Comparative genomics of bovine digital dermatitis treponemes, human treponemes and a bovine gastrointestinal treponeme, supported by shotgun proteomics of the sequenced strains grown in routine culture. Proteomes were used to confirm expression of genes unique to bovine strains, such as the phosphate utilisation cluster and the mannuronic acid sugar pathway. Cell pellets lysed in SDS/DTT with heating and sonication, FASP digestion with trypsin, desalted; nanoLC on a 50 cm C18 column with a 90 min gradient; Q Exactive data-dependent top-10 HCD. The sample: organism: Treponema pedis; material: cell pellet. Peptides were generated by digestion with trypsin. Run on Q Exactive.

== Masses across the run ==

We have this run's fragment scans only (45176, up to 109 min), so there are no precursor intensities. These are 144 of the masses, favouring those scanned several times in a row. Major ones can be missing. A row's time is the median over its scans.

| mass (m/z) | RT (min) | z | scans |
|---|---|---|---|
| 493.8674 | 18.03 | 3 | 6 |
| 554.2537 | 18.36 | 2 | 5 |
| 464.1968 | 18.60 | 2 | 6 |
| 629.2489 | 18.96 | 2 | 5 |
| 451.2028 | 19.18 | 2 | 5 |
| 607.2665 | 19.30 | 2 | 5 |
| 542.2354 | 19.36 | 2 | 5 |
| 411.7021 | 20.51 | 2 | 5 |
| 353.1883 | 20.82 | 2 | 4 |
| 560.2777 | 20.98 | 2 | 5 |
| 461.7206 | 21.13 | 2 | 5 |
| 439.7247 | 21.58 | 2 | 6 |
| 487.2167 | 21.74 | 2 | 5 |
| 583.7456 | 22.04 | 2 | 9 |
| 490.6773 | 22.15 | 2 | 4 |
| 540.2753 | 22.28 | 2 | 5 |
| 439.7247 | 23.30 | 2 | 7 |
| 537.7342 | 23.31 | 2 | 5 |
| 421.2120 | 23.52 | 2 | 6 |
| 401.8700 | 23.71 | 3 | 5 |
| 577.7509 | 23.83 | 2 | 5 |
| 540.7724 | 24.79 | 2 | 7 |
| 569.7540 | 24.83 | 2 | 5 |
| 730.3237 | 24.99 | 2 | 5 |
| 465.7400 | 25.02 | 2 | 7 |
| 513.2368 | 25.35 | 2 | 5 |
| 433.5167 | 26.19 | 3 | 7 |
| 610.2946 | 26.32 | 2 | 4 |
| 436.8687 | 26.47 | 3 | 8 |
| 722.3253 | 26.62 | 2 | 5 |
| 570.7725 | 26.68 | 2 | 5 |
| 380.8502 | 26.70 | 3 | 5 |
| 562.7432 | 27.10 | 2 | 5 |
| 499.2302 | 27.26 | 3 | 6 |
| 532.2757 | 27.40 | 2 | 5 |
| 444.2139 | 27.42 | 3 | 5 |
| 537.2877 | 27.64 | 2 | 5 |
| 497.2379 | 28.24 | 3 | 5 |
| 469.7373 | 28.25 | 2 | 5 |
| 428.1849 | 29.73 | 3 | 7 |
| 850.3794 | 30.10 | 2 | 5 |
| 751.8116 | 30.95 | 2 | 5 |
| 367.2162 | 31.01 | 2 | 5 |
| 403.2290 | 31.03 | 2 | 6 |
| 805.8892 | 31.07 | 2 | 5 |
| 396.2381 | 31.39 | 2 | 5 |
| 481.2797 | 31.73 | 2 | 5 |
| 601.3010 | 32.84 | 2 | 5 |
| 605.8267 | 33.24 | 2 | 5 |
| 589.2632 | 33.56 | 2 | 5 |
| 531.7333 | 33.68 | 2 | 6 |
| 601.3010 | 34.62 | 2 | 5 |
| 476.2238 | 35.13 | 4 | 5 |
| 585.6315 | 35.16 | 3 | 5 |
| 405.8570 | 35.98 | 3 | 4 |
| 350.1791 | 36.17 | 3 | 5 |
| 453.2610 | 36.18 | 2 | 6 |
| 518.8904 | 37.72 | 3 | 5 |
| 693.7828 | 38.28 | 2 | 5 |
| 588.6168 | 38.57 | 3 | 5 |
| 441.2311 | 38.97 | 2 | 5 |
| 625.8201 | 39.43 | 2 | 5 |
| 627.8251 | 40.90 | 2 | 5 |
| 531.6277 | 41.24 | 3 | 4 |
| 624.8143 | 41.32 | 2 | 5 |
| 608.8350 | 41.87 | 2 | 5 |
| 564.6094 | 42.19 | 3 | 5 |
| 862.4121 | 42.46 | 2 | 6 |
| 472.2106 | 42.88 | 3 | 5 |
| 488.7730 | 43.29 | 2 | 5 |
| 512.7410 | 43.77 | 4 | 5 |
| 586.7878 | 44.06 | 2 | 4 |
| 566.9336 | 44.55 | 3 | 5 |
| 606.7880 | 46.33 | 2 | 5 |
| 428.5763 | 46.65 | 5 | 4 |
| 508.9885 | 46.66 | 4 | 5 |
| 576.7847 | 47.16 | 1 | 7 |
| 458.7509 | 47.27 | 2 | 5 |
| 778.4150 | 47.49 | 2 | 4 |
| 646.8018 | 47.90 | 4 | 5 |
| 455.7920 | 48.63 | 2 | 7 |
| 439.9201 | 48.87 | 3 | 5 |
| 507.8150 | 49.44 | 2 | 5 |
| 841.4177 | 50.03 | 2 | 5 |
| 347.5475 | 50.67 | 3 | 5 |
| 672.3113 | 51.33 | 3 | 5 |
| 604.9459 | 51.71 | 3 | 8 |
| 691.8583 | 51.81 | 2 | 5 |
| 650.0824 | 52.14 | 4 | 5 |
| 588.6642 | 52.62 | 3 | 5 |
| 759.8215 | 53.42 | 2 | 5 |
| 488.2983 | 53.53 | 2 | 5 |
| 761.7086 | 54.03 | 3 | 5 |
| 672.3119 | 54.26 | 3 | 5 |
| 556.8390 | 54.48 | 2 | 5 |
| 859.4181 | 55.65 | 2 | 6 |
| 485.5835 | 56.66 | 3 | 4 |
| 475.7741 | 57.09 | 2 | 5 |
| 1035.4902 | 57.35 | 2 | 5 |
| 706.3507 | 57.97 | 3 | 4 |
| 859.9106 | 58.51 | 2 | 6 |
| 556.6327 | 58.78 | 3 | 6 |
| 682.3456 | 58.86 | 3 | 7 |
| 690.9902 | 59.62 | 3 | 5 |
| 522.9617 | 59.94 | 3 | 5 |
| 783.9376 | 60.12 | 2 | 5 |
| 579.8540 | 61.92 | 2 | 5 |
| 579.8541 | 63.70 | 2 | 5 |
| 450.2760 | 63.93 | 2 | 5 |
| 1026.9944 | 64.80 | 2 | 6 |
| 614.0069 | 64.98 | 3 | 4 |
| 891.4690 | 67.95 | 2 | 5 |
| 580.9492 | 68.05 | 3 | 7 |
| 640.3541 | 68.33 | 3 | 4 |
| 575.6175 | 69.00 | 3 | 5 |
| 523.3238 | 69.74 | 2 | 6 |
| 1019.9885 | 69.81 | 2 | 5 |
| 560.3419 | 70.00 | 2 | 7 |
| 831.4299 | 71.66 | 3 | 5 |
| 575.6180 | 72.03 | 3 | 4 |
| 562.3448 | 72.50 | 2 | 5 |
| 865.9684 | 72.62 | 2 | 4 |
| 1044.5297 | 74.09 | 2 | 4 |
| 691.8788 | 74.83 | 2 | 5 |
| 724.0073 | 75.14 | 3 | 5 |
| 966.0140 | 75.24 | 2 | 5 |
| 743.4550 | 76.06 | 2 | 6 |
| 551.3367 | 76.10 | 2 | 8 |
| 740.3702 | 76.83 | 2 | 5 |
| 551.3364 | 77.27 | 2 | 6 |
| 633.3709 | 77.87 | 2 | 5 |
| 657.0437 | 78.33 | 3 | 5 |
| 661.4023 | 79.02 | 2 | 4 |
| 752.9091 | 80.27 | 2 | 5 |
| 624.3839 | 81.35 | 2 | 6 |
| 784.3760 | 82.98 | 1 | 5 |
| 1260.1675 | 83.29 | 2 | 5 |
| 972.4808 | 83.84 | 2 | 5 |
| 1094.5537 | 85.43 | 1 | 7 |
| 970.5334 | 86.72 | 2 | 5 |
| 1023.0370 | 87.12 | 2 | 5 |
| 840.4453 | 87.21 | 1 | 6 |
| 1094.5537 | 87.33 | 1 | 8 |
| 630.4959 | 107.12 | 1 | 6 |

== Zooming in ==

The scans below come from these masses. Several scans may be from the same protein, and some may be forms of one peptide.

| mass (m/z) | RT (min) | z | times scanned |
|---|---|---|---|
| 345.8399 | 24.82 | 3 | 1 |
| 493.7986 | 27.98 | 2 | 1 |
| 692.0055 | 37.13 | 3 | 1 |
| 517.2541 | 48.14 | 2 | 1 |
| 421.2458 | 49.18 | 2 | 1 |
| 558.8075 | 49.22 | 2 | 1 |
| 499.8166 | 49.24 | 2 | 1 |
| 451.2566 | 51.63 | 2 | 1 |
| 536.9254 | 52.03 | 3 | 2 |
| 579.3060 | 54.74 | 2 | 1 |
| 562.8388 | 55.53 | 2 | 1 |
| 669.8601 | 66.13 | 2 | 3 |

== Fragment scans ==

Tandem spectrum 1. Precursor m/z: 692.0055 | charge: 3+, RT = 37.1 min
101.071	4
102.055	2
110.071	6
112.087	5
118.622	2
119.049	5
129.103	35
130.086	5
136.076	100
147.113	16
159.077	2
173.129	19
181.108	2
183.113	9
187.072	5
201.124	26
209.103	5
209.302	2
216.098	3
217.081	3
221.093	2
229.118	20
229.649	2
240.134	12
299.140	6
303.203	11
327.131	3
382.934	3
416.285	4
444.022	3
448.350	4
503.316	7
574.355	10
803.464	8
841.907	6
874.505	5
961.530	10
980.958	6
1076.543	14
Annotation: 147.113: y(1) | 303.203: y(3) | 416.285: y(4) | 503.316: y(5) | 574.355: y(6) | 803.464: y(8) | 874.505: y(9) | 961.530: y(10) | 1076.543: y(11) | 841.907: y(16)++ | 980.958: y(18)++ | 229.118: b(2) | 129.103: y(1)-H2O | 130.086: y(1)-NH3 | 201.124: a(2) | 159.077: internal SA | 187.072: internal GE | 221.093: internal YG | 299.140: internal YY-CO | 327.131: internal YY | 101.071: immonium Q | 102.055: immonium E | 136.076: immonium Y
Top hit: IDYYGEEKDSATQASLGVK 0.99
Protein: Lipoprotein (TPE_1209, S6A8E8, Treponema pedis)

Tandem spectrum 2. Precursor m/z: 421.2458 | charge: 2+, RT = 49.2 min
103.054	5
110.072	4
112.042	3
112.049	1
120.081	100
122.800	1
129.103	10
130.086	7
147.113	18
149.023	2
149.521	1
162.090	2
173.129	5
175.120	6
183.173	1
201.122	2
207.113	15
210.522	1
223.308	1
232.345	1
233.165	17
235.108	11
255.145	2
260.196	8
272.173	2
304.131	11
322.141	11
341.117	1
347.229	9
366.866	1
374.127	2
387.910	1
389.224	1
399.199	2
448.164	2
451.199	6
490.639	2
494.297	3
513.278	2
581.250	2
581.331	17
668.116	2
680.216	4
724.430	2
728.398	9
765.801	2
Annotation: 147.113: y(1) | 260.196: y(2) | 347.229: y(3) | 494.297: y(4) | 581.331: y(5) | 728.398: y(6) | 129.103: y(1)-H2O | 130.086: y(1)-NH3 | 233.165: a(2) | 173.129: internal SI-CO | 201.122: internal SI | 207.113: internal FS-CO | 235.108: internal FS | 304.131: internal SFS-H2O | 322.141: internal SFS | 120.081: immonium F
Top hit: LFSFSIK 0.98
Protein: ABC transporter ATP-binding protein/peptidase (TPE_1137, S5ZZF3, Treponema pedis)

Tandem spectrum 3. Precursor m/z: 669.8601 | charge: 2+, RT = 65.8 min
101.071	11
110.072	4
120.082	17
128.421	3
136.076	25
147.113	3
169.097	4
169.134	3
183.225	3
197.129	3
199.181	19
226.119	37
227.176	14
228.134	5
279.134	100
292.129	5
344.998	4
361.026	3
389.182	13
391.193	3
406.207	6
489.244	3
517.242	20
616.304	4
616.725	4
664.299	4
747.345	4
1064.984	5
Annotation: none made
Top hit: unknown

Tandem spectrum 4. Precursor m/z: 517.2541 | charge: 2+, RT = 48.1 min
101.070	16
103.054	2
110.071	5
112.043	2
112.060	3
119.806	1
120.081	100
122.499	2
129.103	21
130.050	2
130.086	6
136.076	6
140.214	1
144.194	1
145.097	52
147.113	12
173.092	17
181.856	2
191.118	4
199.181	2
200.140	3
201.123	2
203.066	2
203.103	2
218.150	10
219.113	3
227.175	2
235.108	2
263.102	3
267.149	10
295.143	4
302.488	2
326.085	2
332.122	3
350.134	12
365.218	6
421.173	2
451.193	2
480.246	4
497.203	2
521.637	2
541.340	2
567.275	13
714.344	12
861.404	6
Annotation: 147.113: y(1) | 218.150: y(2) | 365.218: y(3) | 480.246: y(4) | 567.275: y(5) | 714.344: y(6) | 861.404: y(7) | 173.092: b(2) | 129.103: y(1)-H2O | 130.086: y(1)-NH3 | 200.140: y(2)-H2O | 201.123: y(2)-NH3 | 145.097: a(2) | 191.118: internal AF-CO | 203.066: internal SD | 219.113: internal AF | 235.108: internal FS | 263.102: internal DF | 267.149: internal FF-CO | 295.143: internal FF | 332.122: internal FSD-H2O | 350.134: internal FSD | 421.173: internal SDFA | 497.203: internal FFSD | 120.081: immonium F
Top hit: TAFFSDFAK 0.99
Protein: Bifunctional NAD(P)H-hydrate repair enzyme (nnrE, S5ZNI6, Treponema pedis)

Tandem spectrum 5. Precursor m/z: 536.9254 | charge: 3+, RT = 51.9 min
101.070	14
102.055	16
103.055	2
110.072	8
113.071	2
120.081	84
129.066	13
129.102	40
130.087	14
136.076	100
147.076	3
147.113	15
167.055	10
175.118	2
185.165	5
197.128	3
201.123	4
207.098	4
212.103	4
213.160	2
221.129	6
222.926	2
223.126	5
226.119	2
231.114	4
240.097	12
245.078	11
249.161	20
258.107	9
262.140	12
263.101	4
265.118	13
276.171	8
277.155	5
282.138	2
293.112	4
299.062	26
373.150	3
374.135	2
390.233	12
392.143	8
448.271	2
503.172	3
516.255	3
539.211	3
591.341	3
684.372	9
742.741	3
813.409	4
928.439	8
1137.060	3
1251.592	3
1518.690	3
Annotation: 147.113: y(1) | 262.140: y(2) | 390.233: y(3) | 684.372: y(5) | 813.409: y(6) | 928.439: y(7) | 277.155: b(2) | 129.102: y(1)-H2O | 130.087: y(1)-NH3 | 249.161: a(2) | 240.097: internal EQ-H2O | 245.078: internal DE | 258.107: internal EQ | 263.101: internal FD | 265.118: internal YE-CO | 276.171: internal FK | 293.112: internal YE | 374.135: internal FDE-H2O | 392.143: internal FDE | 539.211: internal FDEF | 101.070: immonium Q | 102.055: immonium E | 120.081: immonium F | 136.076: immonium Y
Top hit: IYEQFDEFFKDK 0.99
Protein: ABC transporter ATP-binding protein/peptidase (TPE_1137, S5ZZF3, Treponema pedis)

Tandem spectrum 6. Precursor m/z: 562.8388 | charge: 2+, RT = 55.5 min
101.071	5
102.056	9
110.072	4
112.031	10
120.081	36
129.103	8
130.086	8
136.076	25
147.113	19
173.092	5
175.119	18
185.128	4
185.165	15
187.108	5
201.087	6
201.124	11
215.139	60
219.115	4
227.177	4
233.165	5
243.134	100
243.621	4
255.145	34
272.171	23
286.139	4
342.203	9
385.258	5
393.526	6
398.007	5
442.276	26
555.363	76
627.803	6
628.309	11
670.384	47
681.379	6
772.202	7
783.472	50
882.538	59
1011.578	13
Annotation: 175.119: y(1) | 272.171: y(2) | 385.258: y(3) | 442.276: y(4) | 555.363: y(5) | 670.384: y(6) | 783.472: y(7) | 882.538: y(8) | 1011.578: y(9) | 243.134: b(2) | 342.203: b(3) | 255.145: y(2)-NH3 | 215.139: a(2) | 286.139: internal DLG | 102.056: immonium E
Top hit: IEVIDLGIPR 0.99
Protein: Bifunctional NAD(P)H-hydrate repair enzyme (nnrE, S5ZNI6, Treponema pedis)

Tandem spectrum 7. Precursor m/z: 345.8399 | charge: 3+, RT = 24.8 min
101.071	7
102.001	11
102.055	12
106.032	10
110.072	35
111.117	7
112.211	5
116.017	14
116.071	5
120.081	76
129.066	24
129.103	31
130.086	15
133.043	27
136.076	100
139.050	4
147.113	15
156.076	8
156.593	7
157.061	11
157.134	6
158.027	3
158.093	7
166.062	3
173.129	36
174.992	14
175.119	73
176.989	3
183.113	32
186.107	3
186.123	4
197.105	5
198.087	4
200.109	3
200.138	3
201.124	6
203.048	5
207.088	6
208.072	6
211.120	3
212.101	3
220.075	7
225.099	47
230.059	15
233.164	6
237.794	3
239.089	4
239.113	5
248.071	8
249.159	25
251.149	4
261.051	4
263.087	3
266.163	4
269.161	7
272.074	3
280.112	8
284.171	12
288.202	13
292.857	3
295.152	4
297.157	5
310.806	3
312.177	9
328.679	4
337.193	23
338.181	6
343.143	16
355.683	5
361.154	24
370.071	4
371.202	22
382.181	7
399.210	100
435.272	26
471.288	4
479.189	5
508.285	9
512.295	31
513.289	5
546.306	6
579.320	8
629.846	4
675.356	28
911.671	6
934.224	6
Annotation: 175.119: y(1) | 312.177: y(2) | 156.593: y(2)++ | 399.210: y(3) | 200.109: y(3)++ | 512.295: y(4) | 675.356: y(5) | 338.181: y(5)++ | 248.071: b(2) | 361.154: b(3) | 158.093: y(1)-NH3 | 295.152: y(2)-NH3 | 382.181: y(3)-NH3 | 230.059: b(2)-H2O | 343.143: b(3)-H2O | 133.043: a(1) | 220.075: a(2) | 173.129: internal SI-CO | 183.113: internal SI-H2O | 197.105: internal SH-CO | 201.124: internal SI | 207.088: internal SH-H2O | 225.099: internal SH | 110.072: immonium H | 136.076: immonium Y
Top hit: C[Carbamidomethyl]SIYISHR 0.99
Protein: ABC transporter ATP-binding protein/peptidase (TPE_1137, S5ZZF3, Treponema pedis)

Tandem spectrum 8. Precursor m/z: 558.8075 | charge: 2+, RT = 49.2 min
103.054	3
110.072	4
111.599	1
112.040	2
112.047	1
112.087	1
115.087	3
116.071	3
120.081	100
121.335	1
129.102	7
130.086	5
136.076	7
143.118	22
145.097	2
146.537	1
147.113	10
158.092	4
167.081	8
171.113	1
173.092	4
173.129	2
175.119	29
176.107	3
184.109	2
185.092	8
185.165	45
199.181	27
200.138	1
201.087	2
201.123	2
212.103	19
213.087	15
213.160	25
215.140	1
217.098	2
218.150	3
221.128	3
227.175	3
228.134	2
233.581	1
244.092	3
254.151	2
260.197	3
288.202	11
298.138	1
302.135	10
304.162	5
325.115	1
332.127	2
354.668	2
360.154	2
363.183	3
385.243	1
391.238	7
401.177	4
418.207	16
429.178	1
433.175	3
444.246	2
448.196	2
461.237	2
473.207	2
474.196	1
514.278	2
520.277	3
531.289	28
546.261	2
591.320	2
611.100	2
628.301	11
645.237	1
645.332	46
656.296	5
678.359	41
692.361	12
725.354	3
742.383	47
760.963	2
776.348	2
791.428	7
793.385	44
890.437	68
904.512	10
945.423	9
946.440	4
Annotation: 175.119: y(1) | 288.202: y(2) | 531.289: y(4) | 678.359: y(5) | 793.385: y(6) | 890.437: y(7) | 227.175: b(2) | 158.092: y(1)-NH3 | 199.181: a(2) | 185.092: internal PD-CO | 213.087: internal PD | 244.092: internal NE | 360.154: internal PDF | 474.196: internal PDFN | 112.087: immonium R-NH3 | 120.081: immonium F
Top hit: IIPDFNELR 0.99
Protein: Lipoprotein (TPE_1209, S6A8E8, Treponema pedis)
Probable second peptide in the scan: IVLVTAEMIK [z=2] - 147.113: y(1) | 213.160: b(2) | 260.197: y(2) | 391.238: y(3) | 520.277: y(4) | 591.320: y(5) | 692.361: y(6)

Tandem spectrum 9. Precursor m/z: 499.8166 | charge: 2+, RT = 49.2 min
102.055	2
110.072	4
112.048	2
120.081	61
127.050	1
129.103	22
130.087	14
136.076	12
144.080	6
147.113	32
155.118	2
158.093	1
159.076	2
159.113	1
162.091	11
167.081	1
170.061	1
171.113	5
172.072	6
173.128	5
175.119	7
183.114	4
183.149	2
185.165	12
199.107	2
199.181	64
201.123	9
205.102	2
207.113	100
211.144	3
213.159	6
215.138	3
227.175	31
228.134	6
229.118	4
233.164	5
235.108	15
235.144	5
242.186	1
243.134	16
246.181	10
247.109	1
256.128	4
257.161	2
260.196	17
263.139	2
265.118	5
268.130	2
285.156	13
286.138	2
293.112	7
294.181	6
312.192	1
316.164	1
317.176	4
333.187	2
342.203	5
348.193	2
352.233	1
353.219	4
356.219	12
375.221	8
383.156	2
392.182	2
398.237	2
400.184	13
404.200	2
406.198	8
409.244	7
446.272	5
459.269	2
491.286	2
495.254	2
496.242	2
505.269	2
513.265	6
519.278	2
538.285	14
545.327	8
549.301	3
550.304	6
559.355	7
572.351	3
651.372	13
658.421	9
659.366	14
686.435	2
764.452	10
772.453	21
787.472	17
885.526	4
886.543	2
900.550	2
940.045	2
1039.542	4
Annotation: 147.113: y(1) | 260.196: y(2) | 375.221: y(3) | 545.327: y(5) | 659.366: y(6) | 772.453: y(7) | 885.526: y(8) | 227.175: b(2) | 129.103: y(1)-H2O | 130.087: y(1)-NH3 | 242.186: y(2)-H2O | 199.181: a(2) | 285.156: internal ING | 286.138: internal GID | 398.237: internal LING | 400.184: internal NGID
Top hit: ILINGIDIK 0.99
Protein: ABC transporter ATP-binding protein/peptidase (TPE_1137, S5ZZF3, Treponema pedis)
Probable second peptide in the scan: VLEVLLSAR [z=2] - 175.119: y(1) | 213.159: b(2) | 333.187: y(3) | 342.203: b(3) | 446.272: y(4) | 559.355: y(5) | 658.421: y(6) | 900.550: y(8)

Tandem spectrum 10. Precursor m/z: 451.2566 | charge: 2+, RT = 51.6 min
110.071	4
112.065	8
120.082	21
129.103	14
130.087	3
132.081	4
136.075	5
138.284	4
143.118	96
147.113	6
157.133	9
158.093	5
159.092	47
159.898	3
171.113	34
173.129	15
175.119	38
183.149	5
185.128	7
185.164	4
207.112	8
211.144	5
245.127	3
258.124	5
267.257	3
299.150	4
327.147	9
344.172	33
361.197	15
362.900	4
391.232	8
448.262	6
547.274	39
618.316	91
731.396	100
Annotation: 175.119: y(1) | 361.197: y(2) | 547.274: y(3) | 618.316: y(4) | 731.396: y(5) | 171.113: b(2) | 158.093: y(1)-NH3 | 344.172: y(2)-NH3 | 143.118: a(2) | 157.133: internal IA-CO | 185.128: internal IA | 258.124: internal AW | 159.092: immonium W
Top hit: AVIAWWR 0.99
Protein: Lipoprotein (TPE_1209, S6A8E8, Treponema pedis)

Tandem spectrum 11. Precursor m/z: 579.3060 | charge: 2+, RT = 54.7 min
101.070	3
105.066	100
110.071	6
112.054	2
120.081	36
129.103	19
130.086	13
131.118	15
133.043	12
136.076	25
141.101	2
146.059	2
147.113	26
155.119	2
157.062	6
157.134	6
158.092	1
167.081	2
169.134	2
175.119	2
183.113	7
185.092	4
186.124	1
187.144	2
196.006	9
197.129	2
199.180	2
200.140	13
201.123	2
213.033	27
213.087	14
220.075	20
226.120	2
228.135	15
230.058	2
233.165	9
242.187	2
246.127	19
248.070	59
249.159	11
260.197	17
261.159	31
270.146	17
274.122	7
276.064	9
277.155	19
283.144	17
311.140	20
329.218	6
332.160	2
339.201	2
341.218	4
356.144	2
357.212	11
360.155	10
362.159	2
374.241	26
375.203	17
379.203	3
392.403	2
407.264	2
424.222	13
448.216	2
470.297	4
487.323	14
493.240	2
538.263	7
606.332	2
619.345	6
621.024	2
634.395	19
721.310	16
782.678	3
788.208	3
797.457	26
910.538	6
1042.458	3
Annotation: 147.113: y(1) | 260.197: y(2) | 374.241: y(3) | 487.323: y(4) | 634.395: y(5) | 797.457: y(6) | 910.538: y(7) | 248.070: b(2) | 129.103: y(1)-H2O | 130.086: y(1)-NH3 | 242.187: y(2)-H2O | 357.212: y(3)-NH3 | 470.297: y(4)-NH3 | 230.058: b(2)-H2O | 220.075: a(2) | 341.218: internal LNL | 375.203: internal FLN | 424.222: internal LYF | 538.263: internal YFLN | 120.081: immonium F | 133.043: immonium C(cam) | 136.076: immonium Y
Top hit: SC[Carbamidomethyl]LYFLNLK 0.99
Protein: Lipoprotein (TPE_1209, S6A8E8, Treponema pedis)

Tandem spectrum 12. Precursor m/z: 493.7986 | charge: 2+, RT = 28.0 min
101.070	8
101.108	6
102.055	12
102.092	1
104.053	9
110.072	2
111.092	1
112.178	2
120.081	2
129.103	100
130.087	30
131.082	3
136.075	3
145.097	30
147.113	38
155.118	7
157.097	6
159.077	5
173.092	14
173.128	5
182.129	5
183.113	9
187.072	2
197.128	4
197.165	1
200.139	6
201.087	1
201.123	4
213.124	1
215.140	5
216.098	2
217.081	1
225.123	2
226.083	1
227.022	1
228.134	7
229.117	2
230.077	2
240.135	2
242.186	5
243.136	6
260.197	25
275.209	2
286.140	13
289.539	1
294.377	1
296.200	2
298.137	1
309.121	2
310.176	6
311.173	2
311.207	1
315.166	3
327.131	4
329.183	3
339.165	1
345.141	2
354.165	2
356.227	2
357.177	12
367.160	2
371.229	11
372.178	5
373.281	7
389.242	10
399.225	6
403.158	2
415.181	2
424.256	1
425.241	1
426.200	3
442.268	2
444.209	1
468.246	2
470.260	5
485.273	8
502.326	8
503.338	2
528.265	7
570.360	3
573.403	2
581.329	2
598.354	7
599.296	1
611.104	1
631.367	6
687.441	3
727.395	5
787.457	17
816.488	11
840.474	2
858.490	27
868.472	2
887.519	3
Annotation: 147.113: y(1) | 260.197: y(2) | 389.242: y(3) | 502.326: y(4) | 631.367: y(5) | 787.457: y(7) | 858.490: y(8) | 200.139: b(2) | 356.227: b(4) | 485.273: b(5) | 243.136: b(5)++ | 598.354: b(6) | 727.395: b(7) | 840.474: b(8) | 129.103: y(1)-H2O | 130.087: y(1)-NH3 | 242.186: y(2)-H2O | 371.229: y(3)-H2O | 182.129: b(2)-H2O | 183.113: b(2)-NH3 | 240.135: b(3)-NH3 | 468.246: b(5)-NH3 | 581.329: b(6)-NH3 | 101.108: a(1) | 570.360: a(6) | 228.134: internal AGV | 286.140: internal GVE | 354.165: internal EIE-H2O | 357.177: internal AGVE | 372.178: internal EIE | 399.225: internal GVEI | 102.055: immonium E
Top hit: KAGVEIELK 0.99
Protein: Oligopeptide/dipeptide ABC transporter periplasmic peptide-binding protein (TPE_0499, S5ZSD2, Treponema pedis)
Probable second peptide in the scan: TAENTVLIK [z=2] - 173.092: b(2) | 373.281: y(3) | 687.441: y(6) | 816.488: y(7) | 887.519: y(8)

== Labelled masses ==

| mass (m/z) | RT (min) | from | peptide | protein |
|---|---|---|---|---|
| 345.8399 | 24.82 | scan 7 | C[Carbamidomethyl]SIYISHR | ABC transporter ATP-binding protein/peptidase (S5ZZF3) |
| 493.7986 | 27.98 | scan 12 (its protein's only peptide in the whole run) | KAGVEIELK | Oligopeptide/dipeptide ABC transporter periplasmic peptide-binding protein (S5ZSD2) (rests on one peptide) |
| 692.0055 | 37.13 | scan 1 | IDYYGEEKDSATQASLGVK | Lipoprotein (S6A8E8) |
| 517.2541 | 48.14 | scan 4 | TAFFSDFAK | nnrE |
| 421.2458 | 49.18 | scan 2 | LFSFSIK | ABC transporter ATP-binding protein/peptidase (S5ZZF3) |
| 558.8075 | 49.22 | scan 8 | IIPDFNELR | Lipoprotein (S6A8E8) |
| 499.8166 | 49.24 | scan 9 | ILINGIDIK | ABC transporter ATP-binding protein/peptidase (S5ZZF3) |
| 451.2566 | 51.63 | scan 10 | AVIAWWR | Lipoprotein (S6A8E8) |
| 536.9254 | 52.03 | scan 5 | IYEQFDEFFKDK | ABC transporter ATP-binding protein/peptidase (S5ZZF3) |
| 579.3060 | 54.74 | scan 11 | SC[Carbamidomethyl]LYFLNLK | Lipoprotein (S6A8E8) |
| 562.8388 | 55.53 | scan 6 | IEVIDLGIPR | nnrE |
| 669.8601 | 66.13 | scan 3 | unassigned | - |

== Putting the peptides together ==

- Scans 1, 8, 10 and 11: 4 peptides of Lipoprotein (TPE_1209, S6A8E8, Treponema pedis). These scans cover residues 272-280, 285-303, 307-315 and 413-419 of its 428 residues.
- Scans 2, 5, 7 and 9: 4 peptides of ABC transporter ATP-binding protein/peptidase (TPE_1137, S5ZZF3, Treponema pedis). These scans cover residues 338-346, 366-372 and 462-481 of its 527 residues.
- Scans 4 and 6: 2 peptides of Bifunctional NAD(P)H-hydrate repair enzyme (nnrE, S5ZNI6, Treponema pedis). These scans cover residues 183-191 and 197-206 of its 493 residues.